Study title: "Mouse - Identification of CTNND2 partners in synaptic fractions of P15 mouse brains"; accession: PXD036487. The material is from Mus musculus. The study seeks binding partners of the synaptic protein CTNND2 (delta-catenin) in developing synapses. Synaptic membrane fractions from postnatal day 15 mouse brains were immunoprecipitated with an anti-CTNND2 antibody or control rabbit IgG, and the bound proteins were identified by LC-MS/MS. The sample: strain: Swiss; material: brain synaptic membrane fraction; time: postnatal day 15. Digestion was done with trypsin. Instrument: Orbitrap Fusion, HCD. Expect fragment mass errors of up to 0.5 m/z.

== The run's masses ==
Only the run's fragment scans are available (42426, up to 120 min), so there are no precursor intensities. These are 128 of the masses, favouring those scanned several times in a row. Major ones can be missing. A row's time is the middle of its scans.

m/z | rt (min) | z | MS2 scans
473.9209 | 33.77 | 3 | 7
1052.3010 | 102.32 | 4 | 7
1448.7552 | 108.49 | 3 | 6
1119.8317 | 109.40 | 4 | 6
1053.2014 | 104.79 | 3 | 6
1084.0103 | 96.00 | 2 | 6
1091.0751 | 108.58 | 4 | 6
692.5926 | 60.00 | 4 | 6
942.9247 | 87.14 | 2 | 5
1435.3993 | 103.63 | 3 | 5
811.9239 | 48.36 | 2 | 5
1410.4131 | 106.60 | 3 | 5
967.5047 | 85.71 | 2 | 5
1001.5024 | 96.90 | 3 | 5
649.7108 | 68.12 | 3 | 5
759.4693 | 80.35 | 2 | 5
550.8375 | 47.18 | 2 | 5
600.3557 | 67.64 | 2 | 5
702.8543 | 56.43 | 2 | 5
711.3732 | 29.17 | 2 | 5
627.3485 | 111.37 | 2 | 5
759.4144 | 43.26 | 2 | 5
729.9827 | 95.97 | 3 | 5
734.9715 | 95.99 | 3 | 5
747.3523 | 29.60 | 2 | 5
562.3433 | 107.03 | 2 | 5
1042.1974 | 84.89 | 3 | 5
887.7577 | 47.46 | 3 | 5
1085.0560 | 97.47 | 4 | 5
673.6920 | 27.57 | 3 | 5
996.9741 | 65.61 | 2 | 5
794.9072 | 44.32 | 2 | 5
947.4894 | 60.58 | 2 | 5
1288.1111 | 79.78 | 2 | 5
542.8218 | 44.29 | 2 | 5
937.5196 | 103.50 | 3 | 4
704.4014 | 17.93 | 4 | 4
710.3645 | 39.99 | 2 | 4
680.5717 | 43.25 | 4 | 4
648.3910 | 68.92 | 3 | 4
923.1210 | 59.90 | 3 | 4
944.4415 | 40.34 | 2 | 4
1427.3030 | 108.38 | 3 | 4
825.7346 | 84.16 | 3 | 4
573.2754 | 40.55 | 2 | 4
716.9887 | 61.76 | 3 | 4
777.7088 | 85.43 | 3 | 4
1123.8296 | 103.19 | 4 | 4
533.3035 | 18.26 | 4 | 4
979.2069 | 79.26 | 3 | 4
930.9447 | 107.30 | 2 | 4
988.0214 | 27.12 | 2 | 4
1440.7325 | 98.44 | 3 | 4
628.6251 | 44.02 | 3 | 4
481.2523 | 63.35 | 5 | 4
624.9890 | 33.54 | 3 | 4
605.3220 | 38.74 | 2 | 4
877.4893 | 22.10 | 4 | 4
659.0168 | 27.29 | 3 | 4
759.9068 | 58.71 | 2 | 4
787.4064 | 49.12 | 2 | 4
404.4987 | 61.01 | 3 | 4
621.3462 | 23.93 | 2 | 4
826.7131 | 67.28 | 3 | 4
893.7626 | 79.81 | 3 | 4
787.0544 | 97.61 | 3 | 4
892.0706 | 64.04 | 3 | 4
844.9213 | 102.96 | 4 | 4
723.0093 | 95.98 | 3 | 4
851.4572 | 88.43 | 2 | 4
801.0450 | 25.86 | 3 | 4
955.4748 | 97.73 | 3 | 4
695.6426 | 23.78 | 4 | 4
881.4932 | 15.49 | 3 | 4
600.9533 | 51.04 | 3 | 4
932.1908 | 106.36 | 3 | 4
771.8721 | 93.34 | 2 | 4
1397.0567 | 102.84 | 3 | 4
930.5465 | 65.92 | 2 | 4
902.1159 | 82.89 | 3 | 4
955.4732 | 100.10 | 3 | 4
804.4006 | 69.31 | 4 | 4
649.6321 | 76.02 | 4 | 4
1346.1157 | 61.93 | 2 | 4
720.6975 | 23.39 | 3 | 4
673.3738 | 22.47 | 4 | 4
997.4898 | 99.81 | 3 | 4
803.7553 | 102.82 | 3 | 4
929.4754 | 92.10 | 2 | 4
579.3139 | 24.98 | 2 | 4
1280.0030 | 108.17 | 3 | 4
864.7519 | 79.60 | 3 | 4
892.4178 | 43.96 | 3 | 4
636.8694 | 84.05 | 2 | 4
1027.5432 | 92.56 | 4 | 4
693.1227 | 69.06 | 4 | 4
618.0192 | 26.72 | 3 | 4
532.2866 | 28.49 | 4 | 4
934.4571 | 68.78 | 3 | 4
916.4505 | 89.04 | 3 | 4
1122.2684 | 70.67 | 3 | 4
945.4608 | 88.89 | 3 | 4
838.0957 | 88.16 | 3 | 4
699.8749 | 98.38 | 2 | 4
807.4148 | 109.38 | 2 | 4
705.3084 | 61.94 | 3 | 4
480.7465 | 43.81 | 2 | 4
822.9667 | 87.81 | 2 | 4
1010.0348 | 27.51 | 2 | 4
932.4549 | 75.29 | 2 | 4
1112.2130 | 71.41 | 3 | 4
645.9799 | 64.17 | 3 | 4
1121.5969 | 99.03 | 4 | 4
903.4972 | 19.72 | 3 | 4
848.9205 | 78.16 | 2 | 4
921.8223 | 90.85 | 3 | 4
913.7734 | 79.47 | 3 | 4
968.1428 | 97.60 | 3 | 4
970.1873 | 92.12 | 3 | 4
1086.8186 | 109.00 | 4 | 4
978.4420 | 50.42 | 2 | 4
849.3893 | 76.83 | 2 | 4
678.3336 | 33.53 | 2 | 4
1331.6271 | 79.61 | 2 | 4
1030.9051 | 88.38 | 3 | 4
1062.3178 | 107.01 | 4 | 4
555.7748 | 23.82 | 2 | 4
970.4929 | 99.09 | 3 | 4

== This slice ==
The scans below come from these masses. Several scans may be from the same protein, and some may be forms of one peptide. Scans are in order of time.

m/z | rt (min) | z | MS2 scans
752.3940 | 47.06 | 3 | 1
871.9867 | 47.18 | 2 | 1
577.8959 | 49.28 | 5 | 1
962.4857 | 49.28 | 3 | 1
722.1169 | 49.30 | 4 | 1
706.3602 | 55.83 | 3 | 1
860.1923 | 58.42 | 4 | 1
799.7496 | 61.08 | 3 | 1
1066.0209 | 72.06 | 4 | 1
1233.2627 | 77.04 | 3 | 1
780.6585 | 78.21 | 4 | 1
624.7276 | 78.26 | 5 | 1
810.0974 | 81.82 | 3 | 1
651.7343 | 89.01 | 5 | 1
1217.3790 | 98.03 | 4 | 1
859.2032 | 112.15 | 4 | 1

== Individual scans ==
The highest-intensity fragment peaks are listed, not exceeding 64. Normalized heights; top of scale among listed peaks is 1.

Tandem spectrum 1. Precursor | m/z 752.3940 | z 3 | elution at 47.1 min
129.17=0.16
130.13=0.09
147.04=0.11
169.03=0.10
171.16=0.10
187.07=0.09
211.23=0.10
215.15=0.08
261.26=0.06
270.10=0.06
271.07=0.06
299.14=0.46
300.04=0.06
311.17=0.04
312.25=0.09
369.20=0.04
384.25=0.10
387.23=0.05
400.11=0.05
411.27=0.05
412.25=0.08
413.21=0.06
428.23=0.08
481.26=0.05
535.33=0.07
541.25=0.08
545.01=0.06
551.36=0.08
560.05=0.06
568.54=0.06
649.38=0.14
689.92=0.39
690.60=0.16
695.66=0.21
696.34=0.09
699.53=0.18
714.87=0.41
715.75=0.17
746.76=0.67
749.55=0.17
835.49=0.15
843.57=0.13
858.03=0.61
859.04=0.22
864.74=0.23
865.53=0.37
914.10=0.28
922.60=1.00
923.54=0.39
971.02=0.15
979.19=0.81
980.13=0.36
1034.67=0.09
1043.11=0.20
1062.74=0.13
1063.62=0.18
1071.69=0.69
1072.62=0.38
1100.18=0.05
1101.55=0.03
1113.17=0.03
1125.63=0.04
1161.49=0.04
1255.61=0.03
Sequences that fit:
1. IGQLEEQLEQEAKERAAANK | very likely
Annotated peaks: 129.17 = y(1)-H2O, 147.04 = y(1), 171.16 = b(2), 261.26 = y(2), 299.14 = b(3), 384.25 = a(4), 412.25 = b(4), 535.33 = y(10)-H2O++, 541.25 = b(5), 649.38 = b(11)++, 714.87 = y(19)+++, 746.76 = p-H2O+++, 858.03 = y(15)++, 922.60 = y(16)++, 979.19 = y(17)++, 1043.11 = y(18)++, 1062.74 = y(19)-H2O++, 1071.69 = y(19)++

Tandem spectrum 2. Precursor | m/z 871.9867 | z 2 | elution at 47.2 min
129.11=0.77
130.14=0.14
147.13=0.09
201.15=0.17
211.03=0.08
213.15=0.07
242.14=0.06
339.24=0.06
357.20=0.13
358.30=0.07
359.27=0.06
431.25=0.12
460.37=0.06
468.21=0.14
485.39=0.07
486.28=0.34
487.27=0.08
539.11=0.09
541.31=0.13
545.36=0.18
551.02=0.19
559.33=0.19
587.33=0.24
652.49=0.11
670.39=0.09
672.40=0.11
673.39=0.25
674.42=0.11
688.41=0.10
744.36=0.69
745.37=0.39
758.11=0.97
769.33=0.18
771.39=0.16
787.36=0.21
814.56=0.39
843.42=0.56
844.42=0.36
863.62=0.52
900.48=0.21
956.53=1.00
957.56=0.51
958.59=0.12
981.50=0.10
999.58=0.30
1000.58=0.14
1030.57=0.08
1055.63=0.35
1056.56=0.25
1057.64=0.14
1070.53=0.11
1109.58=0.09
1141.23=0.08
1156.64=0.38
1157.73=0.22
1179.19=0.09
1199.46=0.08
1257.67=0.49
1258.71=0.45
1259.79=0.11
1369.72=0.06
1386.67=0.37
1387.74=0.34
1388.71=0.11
Sequences that fit:
1. DIKETTVLVAQNGNIK | near certain
Annotated peaks: 129.11 = y(1)-H2O, 147.13 = y(1), 201.15 = a(2), 211.03 = b(2)-H2O, 242.14 = y(2)-H2O, 339.24 = b(3)-H2O, 357.20 = b(3), 431.25 = y(4), 468.21 = b(4)-H2O, 486.28 = b(4), 487.27 = b(4) isotope, 545.36 = y(5), 559.33 = a(5), 587.33 = b(5), 670.39 = b(6)-H2O, 673.39 = y(6), 674.42 = y(6) isotope, 688.41 = b(6), 744.36 = y(7), 745.37 = y(7) isotope, 758.11 = y(14)++, 769.33 = b(7)-H2O, 787.36 = b(7), 814.56 = y(15)++, 843.42 = y(8), 844.42 = y(8) isotope, 900.48 = b(8), 956.53 = y(9), 957.56 = y(9) isotope, 981.50 = b(9)-H2O, 999.58 = b(9), 1000.58 = b(9) isotope, 1055.63 = y(10), 1056.56 = y(10) isotope, 1070.53 = b(10), 1156.64 = y(11), 1157.73 = y(11) isotope, 1257.67 = y(12), 1258.71 = y(12) isotope, 1386.67 = y(13), 1387.74 = y(13) isotope

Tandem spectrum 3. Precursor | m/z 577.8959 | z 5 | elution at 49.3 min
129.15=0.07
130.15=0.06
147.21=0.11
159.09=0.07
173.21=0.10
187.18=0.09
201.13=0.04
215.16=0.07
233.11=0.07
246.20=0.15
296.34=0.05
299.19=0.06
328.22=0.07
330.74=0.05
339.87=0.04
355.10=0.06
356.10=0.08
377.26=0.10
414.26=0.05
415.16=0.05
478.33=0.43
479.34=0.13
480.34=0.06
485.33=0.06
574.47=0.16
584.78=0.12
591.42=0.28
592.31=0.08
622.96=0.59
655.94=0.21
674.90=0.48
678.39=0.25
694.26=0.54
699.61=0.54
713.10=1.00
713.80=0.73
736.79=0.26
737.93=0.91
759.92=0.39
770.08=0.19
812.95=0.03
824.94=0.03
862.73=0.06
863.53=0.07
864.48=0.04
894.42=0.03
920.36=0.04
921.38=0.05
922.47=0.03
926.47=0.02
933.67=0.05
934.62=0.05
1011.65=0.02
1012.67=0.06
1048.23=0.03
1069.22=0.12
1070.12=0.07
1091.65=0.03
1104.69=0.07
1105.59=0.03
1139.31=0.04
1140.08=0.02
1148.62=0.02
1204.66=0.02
Sequences that fit:
1. IGQDYKGRVSVPTHPDDVGDASLTMVK | near certain
Annotated peaks: 129.15 = y(1)-H2O, 147.21 = y(1), 246.20 = y(2), 296.34 = y(5)++, 299.19 = b(3), 339.87 = y(6)++, 377.26 = y(3), 414.26 = b(4), 478.33 = y(4), 479.34 = y(4) isotope, 574.47 = p-H2O^5, 584.78 = b(16)+++, 591.42 = y(5), 592.31 = y(5) isotope, 622.96 = b(17)+++, 655.94 = b(18)+++, 678.39 = y(6), 713.10 = b(20)+++, 736.79 = b(21)+++, 770.08 = b(14)++, 921.38 = y(9), 922.47 = y(9) isotope, 933.67 = b(17)++, 1069.22 = b(20)++

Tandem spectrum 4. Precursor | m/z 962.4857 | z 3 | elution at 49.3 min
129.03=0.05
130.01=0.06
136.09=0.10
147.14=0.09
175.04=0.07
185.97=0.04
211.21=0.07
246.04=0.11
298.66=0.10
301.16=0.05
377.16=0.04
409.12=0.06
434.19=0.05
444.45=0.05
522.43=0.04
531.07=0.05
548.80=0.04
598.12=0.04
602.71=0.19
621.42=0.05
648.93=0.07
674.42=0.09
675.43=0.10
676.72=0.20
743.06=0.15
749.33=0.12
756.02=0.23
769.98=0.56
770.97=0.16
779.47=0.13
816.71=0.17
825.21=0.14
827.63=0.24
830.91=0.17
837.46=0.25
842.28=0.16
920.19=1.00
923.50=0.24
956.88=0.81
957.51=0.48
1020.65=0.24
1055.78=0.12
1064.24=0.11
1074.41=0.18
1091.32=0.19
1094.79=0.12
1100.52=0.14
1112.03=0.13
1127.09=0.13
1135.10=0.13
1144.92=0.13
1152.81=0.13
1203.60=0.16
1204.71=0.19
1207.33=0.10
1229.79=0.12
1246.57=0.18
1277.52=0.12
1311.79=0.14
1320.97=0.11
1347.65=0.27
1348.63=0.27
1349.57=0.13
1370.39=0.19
The same neutral mass as scan 3, at another charge and at about the same time. Recurring here: scan 3's b(14)++, y(1), y(2) and y(3).
Sequences that fit:
1. IGQDYKGRVSVPTHPDDVGDASLTMVK | very likely
Annotated peaks: 129.03 = y(1)-H2O, 130.01 = y(1)-NH3, 136.09 = imm(Y), 147.14 = y(1), 246.04 = y(2), 377.16 = y(3), 602.71 = b(11)++, 674.42 = y(13)++, 743.06 = y(14)++, 749.33 = y(7), 769.98 = b(14)++, 837.46 = b(24)+++, 842.28 = y(16)++, 956.88 = p-H2O+++, 1020.65 = y(10), 1091.32 = y(21)++, 1203.60 = b(11), 1204.71 = b(23)++, 1311.79 = b(25)-H2O++, 1320.97 = b(25)++, 1347.65 = y(13), 1348.63 = y(13) isotope, 1370.39 = b(26)++

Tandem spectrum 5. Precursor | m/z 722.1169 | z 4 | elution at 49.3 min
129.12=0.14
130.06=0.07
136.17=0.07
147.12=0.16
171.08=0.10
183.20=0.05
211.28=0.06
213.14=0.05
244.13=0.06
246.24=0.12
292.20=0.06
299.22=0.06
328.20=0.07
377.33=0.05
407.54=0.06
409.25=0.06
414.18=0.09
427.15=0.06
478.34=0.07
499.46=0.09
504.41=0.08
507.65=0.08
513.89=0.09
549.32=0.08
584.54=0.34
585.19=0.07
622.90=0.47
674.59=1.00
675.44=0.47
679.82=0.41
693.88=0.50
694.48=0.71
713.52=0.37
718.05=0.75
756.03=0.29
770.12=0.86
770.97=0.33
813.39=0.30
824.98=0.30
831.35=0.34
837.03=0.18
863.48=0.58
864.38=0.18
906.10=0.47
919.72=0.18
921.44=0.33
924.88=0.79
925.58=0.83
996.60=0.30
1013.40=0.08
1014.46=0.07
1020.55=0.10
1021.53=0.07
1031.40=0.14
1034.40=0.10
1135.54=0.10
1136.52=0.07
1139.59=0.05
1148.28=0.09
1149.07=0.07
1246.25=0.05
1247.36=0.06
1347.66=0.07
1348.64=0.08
Same neutral mass as scan 4, at another charge and at about the same time. Recurring here: scan 4's b(14)++, b(24)+++, y(1), y(2), y(3), y(10), y(13) and y(13)++.
Sequences that fit:
1. IGQDYKGRVSVPTHPDDVGDASLTMVK | near certain
Annotated peaks: 129.12 = y(1)-H2O, 136.17 = imm(Y), 147.12 = y(1), 171.08 = b(2), 246.24 = y(2), 299.22 = b(3), 377.33 = y(3), 414.18 = b(4), 478.34 = y(4), 513.89 = b(14)+++, 549.32 = a(5), 584.54 = b(16)+++, 622.90 = b(17)+++, 674.59 = y(13)++, 770.12 = b(14)++, 824.98 = y(23)+++, 837.03 = b(24)+++, 863.48 = y(24)+++, 906.10 = y(25)+++, 921.44 = y(9), 1020.55 = y(10), 1021.53 = y(10) isotope, 1135.54 = y(11), 1136.52 = y(11) isotope, 1148.28 = b(22)++, 1246.25 = b(24)-H2O++, 1347.66 = y(13)

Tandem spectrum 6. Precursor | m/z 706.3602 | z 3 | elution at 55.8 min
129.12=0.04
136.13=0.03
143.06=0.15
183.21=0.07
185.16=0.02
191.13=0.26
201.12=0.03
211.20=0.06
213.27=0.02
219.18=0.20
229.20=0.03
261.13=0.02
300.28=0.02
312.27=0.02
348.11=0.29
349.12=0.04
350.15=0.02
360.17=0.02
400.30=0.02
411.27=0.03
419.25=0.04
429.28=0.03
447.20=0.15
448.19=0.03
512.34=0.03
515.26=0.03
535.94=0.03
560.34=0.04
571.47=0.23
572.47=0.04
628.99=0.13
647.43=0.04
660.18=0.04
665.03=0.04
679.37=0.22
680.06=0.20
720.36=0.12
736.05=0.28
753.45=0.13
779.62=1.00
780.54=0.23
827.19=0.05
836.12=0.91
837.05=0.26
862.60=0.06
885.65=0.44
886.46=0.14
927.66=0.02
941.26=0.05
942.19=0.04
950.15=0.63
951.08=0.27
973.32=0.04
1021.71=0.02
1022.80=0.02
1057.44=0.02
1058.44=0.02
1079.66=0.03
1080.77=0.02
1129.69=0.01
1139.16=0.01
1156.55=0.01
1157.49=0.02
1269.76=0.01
Sequences that fit:
1. SMEVLSITDAGSGGSPVPTRR | very likely
Annotated peaks: 191.13 = a(2), 201.12 = b(2)-H2O, 219.18 = b(2), 348.11 = b(3), 419.25 = a(4), 429.28 = b(4)-H2O, 447.20 = b(4), 448.19 = b(4) isotope, 512.34 = y(4)-NH3, 515.26 = b(10)-H2O++, 535.94 = y(11)++, 560.34 = b(5), 571.47 = y(12)++, 628.99 = y(13)++, 647.43 = b(6), 679.37 = y(14)++, 736.05 = y(15)++, 779.62 = y(16)++, 836.12 = y(17)++, 885.65 = y(18)++, 950.15 = y(19)++

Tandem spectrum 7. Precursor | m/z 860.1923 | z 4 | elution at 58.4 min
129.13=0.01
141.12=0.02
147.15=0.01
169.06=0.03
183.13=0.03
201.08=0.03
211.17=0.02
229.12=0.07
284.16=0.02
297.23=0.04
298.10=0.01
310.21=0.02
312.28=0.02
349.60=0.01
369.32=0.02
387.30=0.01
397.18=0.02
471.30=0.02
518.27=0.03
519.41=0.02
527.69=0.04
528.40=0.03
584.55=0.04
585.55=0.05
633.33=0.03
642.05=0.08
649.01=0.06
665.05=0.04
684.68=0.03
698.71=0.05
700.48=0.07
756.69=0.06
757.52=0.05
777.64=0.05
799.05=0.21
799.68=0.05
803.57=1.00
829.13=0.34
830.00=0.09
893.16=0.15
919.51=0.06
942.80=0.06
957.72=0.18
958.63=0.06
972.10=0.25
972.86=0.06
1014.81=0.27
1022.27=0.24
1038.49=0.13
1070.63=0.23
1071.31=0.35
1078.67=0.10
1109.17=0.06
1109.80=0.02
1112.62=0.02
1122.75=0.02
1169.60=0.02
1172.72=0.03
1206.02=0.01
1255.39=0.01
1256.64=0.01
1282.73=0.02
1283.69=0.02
Sequences that fit:
1. LDPAQSASRENLLEEQGSIALRQGQIDNQTR | near certain
Annotated peaks: 201.08 = a(2), 229.12 = b(2), 397.18 = b(4), 518.27 = y(4), 528.40 = b(10)++, 585.55 = b(11)++, 633.33 = y(5), 642.05 = b(12)++, 665.05 = y(11)++, 700.48 = y(12)++, 829.13 = y(15)++, 893.16 = y(16)++, 957.72 = y(17)++, 972.10 = y(26)+++, 1014.81 = y(27)+++, 1022.27 = y(18)++, 1038.49 = b(10)-NH3 or y(28)+++, 1070.63 = y(29)+++, 1078.67 = y(19)++, 1169.60 = b(11)

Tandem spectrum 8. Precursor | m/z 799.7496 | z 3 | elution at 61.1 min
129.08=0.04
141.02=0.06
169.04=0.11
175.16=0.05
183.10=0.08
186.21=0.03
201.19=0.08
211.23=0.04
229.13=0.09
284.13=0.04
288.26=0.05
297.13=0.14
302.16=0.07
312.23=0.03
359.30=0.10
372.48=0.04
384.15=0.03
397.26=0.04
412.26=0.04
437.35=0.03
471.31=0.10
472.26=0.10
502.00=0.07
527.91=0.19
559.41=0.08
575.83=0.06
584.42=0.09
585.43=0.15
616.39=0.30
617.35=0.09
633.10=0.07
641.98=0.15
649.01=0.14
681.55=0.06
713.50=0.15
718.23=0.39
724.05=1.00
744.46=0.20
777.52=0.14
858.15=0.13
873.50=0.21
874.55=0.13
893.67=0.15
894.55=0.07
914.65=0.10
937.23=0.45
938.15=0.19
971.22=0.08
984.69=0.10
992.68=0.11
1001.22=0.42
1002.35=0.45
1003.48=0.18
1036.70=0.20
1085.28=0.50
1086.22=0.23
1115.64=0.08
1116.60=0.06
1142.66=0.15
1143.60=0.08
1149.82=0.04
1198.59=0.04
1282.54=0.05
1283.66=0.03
Against scan 7, this peptide measures about 1040.51 Da lighter. Shared peaks include scan 7's b(2), b(4), b(11)++ and b(12)++. Moved by the same mass, divided by the ion's charge: scan 7's y(17)++ to 437.35 (y(8)++ here), y(18)++ to 502.00 (y(9)++ here), y(29)+++ to 724.05 (y(20)+++ here).
Sequences that fit:
1. LDPAQSASRENLLEEQGSIALR | near certain
Annotated peaks: 175.16 = y(1), 201.19 = a(2), 211.23 = b(2)-H2O, 229.13 = b(2), 288.26 = y(2), 359.30 = y(3), 397.26 = b(4), 437.35 = y(8)++, 502.00 = y(9)++, 559.41 = y(5), 585.43 = b(11)++, 616.39 = y(6), 617.35 = y(6) isotope, 641.98 = b(12)++, 724.05 = y(20)+++, 744.46 = y(7), 858.15 = y(15)++, 873.50 = y(8), 874.55 = y(8) isotope, 893.67 = y(16)++, 937.23 = y(17)++, 1001.22 = y(18)++, 1002.35 = y(9), 1003.48 = y(9) isotope, 1036.70 = y(19)++, 1085.28 = y(20)++, 1115.64 = y(10), 1116.60 = y(10) isotope, 1142.66 = y(21)++, 1282.54 = b(12), 1283.66 = b(12) isotope

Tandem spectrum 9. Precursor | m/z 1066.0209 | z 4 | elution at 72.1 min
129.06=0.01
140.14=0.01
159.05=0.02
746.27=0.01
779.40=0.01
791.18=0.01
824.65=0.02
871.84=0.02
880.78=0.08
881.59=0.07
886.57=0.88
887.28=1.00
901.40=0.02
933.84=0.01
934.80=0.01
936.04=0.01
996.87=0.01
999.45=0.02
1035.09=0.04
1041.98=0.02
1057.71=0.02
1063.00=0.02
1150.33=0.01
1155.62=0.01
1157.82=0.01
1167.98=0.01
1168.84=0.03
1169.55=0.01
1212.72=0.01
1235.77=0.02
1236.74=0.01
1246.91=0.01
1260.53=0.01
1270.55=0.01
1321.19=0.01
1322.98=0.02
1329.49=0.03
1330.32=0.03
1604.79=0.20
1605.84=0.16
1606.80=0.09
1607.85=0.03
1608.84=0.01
Sequences that fit: not identified

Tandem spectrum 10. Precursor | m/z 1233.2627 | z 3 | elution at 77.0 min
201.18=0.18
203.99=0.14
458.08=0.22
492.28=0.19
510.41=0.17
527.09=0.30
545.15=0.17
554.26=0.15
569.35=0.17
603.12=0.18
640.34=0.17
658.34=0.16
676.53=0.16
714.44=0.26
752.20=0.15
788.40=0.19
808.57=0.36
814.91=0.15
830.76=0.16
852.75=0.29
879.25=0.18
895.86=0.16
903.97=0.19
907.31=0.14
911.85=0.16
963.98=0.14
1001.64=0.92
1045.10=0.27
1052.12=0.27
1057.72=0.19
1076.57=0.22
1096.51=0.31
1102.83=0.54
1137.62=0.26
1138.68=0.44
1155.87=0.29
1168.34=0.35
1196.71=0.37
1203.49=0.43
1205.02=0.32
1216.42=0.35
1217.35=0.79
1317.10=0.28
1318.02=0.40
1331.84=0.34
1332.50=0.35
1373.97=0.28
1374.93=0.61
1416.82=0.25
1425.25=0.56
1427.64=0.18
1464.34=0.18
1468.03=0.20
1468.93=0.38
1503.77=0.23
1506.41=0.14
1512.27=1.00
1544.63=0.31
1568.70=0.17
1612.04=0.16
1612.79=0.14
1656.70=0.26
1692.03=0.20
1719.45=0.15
Sequences that fit:
1. AESTSSISSTNSLSAATTPTVENEQPSLVWFDRGK | near certain
Annotated peaks: 201.18 = b(2), 603.12 = y(10)++, 658.34 = b(7)-H2O, 676.53 = b(7), 808.57 = y(6), 1001.64 = y(17)++, 1052.12 = y(18)++, 1102.83 = y(19)++, 1205.02 = y(10), 1217.35 = y(22)++, 1317.10 = y(24)++, 1332.50 = y(11), 1568.70 = y(29)++, 1612.04 = y(30)++

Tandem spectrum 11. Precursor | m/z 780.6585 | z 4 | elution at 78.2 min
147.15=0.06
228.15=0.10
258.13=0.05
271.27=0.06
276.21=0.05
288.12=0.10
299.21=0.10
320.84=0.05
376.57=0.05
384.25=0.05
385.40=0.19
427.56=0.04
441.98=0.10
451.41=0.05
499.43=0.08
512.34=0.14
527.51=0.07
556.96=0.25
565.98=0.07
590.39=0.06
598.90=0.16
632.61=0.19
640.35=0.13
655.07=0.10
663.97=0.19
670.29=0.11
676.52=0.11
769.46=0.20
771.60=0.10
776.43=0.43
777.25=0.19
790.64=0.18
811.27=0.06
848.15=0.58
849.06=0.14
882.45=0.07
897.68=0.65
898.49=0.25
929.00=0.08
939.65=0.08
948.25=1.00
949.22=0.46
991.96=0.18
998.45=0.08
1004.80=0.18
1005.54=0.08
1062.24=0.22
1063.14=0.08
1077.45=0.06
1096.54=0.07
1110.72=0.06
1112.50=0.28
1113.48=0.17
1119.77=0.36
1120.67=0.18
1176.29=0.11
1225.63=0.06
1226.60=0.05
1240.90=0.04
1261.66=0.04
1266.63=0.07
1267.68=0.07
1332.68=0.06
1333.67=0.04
Sequences that fit:
1. NRLQQELDDLTVDLDHQRQIVSNLEK | near certain
Annotated peaks: 147.15 = y(1), 258.13 = y(2)-H2O, 271.27 = b(2), 276.21 = y(2), 320.84 = b(5)++, 384.25 = b(3), 385.40 = b(6)++, 441.98 = b(7)++, 499.43 = b(8)++, 512.34 = b(4), 527.51 = y(13)+++, 556.96 = b(9)++, 565.98 = y(14)+++, 590.39 = y(5), 598.90 = y(15)+++, 632.61 = y(16)+++, 640.35 = b(5), 663.97 = b(11)++, 670.29 = y(17)+++, 676.52 = y(11)++, 769.46 = b(6), 776.43 = p-H2O++++, 790.64 = y(13)++, 848.15 = y(14)++, 882.45 = b(7), 897.68 = y(15)++, 948.25 = y(16)++, 991.96 = b(25)+++, 1004.80 = y(17)++, 1062.24 = y(18)++, 1110.72 = y(19)-H2O++, 1112.50 = b(9), 1113.48 = b(9) isotope, 1119.77 = y(19)++, 1176.29 = y(20)++, 1225.63 = b(10), 1226.60 = b(10) isotope, 1240.90 = y(21)++

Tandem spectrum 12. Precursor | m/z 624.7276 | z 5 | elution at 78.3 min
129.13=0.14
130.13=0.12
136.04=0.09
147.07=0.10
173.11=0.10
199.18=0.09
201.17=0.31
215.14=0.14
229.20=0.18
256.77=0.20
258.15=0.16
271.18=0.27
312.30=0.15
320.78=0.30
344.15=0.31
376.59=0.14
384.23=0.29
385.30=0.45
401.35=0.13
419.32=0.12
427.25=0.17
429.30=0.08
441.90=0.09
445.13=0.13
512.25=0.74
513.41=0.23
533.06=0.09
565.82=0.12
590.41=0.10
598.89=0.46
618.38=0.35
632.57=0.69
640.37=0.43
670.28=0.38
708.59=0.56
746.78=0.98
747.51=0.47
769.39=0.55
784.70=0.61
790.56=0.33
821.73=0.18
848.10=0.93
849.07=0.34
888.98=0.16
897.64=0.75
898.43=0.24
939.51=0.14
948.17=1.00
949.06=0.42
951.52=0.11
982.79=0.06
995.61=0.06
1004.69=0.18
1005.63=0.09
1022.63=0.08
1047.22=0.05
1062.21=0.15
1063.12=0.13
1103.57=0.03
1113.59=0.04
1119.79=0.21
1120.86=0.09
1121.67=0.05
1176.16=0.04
The same neutral mass as scan 11, in a different charge state and at about the same time. Shared peaks include that scan's y(15)+++, y(16)++, y(16)+++, y(17)++, y(17)+++, y(18)++, y(19)++ and y(20)++.
Sequences that fit:
1. NRLQQELDDLTVDLDHQRQIVSNLEK | near certain
Annotated peaks: 129.13 = y(1)-H2O, 136.04 = b(2)++, 147.07 = y(1), 256.77 = b(4)++, 258.15 = y(2)-H2O, 271.18 = b(2), 320.78 = b(5)++, 384.23 = b(3), 385.30 = b(6)++, 441.90 = b(7)++, 512.25 = b(4), 513.41 = b(4) isotope, 565.82 = y(14)+++, 590.41 = y(5), 598.89 = y(15)+++, 632.57 = y(16)+++, 640.37 = b(5), 670.28 = y(17)+++, 708.59 = y(18)+++, 746.78 = y(19)+++, 769.39 = b(6), 784.70 = y(20)+++, 790.56 = y(13)++, 848.10 = y(14)++, 897.64 = y(15)++, 948.17 = y(16)++, 995.61 = y(17)-H2O++, 1004.69 = y(17)++, 1062.21 = y(18)++, 1119.79 = y(19)++, 1176.16 = y(20)++

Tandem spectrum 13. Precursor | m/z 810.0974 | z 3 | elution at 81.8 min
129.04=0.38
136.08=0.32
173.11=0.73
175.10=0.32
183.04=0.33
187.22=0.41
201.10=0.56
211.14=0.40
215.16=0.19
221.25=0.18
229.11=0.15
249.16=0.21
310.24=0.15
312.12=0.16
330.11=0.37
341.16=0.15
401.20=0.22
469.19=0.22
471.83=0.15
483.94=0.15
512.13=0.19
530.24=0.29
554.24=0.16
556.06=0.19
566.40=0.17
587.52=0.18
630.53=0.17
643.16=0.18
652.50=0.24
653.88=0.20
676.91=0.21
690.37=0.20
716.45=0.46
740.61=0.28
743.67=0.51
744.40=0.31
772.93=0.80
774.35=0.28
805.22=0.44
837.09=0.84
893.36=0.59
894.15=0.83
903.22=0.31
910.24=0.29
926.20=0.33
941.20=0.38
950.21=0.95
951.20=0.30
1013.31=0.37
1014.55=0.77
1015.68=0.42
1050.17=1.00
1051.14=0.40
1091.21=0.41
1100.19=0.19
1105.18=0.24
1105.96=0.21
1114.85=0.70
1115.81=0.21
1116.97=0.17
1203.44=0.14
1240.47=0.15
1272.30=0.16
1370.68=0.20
Sequences that fit:
1. SLEAEILQLQEELASSERARR | near certain
Annotated peaks: 173.11 = a(2), 175.10 = y(1), 201.10 = b(2), 312.12 = b(3)-H2O, 330.11 = b(3), 401.20 = b(4), 512.13 = b(5)-H2O, 530.24 = b(5), 554.24 = b(10)-H2O++, 652.50 = y(11)++, 676.91 = y(17)+++, 716.45 = y(12)++, 743.67 = y(19)+++, 772.93 = y(13)++, 774.35 = y(6), 837.09 = y(14)++, 893.36 = y(15)++, 950.21 = y(16)++, 1050.17 = y(18)++, 1114.85 = y(19)++

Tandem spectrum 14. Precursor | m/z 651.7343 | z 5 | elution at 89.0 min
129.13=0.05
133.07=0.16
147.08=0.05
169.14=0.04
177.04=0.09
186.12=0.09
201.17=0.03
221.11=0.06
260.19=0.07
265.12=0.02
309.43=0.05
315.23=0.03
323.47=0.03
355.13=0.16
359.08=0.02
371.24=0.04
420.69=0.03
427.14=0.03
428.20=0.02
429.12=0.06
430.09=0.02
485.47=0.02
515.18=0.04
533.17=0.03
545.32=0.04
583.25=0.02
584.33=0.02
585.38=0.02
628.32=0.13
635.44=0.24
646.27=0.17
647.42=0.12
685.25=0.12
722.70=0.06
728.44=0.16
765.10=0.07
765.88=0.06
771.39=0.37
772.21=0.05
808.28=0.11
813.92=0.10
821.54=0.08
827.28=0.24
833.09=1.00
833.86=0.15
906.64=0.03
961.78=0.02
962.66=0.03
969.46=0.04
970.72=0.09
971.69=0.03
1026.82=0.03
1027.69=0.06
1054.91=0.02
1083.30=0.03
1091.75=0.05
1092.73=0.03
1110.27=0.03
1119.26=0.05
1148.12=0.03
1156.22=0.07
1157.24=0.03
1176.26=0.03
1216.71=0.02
Sequences that fit:
1. LSDDNTIGQEEIQQRLAQFVEHWKELK | near certain
Annotated peaks: 129.13 = y(1)-H2O, 147.08 = y(1), 201.17 = b(2), 260.19 = y(2), 371.24 = y(3)-H2O, 545.32 = b(5), 628.32 = b(6)-H2O, 646.27 = b(6), 685.25 = y(16)+++ or y(5)-H2O, 728.44 = y(17)+++, 771.39 = y(18)+++, 813.92 = y(19)+++, 833.09 = y(20)+++, 906.64 = y(14)++, 969.46 = y(7), 970.72 = y(15)++, 1091.75 = y(17)++, 1156.22 = y(18)++

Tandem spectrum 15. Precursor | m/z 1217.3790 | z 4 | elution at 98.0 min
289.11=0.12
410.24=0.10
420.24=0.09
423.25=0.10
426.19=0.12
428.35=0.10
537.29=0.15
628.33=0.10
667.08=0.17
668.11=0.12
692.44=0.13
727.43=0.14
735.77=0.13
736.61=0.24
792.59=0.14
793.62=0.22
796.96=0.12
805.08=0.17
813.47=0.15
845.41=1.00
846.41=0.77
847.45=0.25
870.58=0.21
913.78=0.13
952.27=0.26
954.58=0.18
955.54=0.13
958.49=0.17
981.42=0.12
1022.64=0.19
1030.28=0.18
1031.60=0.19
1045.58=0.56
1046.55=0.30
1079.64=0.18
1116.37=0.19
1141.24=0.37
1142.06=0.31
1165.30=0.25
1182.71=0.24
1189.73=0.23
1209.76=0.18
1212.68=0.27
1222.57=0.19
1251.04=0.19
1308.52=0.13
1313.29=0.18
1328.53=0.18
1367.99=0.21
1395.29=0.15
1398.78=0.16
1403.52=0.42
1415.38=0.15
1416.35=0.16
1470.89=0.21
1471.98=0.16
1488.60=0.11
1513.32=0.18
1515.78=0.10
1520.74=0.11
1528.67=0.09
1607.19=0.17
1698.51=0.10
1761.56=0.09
Sequences that fit: unassigned

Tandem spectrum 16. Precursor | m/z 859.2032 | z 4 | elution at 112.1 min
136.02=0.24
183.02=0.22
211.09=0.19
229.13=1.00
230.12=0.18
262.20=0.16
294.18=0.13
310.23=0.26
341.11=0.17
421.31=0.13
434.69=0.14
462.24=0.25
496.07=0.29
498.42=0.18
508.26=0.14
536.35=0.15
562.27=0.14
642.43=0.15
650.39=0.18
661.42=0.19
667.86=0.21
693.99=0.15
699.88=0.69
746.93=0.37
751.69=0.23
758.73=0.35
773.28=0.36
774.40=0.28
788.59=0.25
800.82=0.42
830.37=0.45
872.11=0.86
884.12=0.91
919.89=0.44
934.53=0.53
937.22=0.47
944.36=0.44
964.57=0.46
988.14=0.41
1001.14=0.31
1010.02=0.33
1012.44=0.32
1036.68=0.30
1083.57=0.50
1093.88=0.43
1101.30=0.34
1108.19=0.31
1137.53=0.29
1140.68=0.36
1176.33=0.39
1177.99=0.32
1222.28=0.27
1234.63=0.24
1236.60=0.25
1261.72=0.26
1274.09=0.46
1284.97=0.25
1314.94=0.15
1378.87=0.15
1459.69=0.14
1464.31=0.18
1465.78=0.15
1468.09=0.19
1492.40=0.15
Sequences that fit:
1. LDNDTGWISIASSLVSDLNQNFLIRVTAKDK | likely
Annotated peaks: 211.09 = b(2)-H2O, 229.13 = b(2), 262.20 = y(2), 562.27 = y(5), 661.42 = y(6), 830.37 = b(16)++, 944.36 = b(18)++

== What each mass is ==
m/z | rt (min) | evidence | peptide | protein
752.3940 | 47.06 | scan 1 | IGQLEEQLEQEAKERAAANK | Myh10
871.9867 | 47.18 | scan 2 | DIKETTVLVAQNGNIK | Vcan
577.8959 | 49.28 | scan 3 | IGQDYKGRVSVPTHPDDVGDASLTMVK | Vcan
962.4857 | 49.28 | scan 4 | IGQDYKGRVSVPTHPDDVGDASLTMVK | Vcan
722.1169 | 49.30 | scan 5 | IGQDYKGRVSVPTHPDDVGDASLTMVK | Vcan
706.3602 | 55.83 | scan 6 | SMEVLSITDAGSGGSPVPTRR | Brsk1
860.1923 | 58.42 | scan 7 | LDPAQSASRENLLEEQGSIALRQGQIDNQTR | Sptan1
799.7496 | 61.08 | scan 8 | LDPAQSASRENLLEEQGSIALR | Sptan1
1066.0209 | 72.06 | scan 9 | unknown | -
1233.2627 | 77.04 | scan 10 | AESTSSISSTNSLSAATTPTVENEQPSLVWFDRGK | a variant or close relative of Sgip1
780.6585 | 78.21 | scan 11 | NRLQQELDDLTVDLDHQRQIVSNLEK | Myh10
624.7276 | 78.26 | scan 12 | NRLQQELDDLTVDLDHQRQIVSNLEK | Myh10
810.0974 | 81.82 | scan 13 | SLEAEILQLQEELASSERARR | Myh10
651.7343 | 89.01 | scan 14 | LSDDNTIGQEEIQQRLAQFVEHWKELK | Sptan1
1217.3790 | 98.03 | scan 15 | unknown | -
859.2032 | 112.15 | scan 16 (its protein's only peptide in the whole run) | LDNDTGWISIASSLVSDLNQNFLIRVTAKDK (uncertain) | Fat4, if the peptide is right (rests on one peptide)

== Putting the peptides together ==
- Scans 1, 11, 12 and 13: 3 peptides of Myosin-10 (Myh10, Q61879). These scans cover residues 1423-1448, 1684-1704 and 1823-1842 of its 1976 residues.
- Scans 2, 3, 4 and 5: 2 peptides of Versican core protein (Vcan, Q62059). These scans cover residues 77-119 of its 3357 residues.
- Scans 7, 8 and 14: 3 peptides of Spectrin alpha chain, non-erythrocytic 1 (Sptan1, P16546). These scans cover residues 1024-1054 and 1830-1856 of its 2472 residues.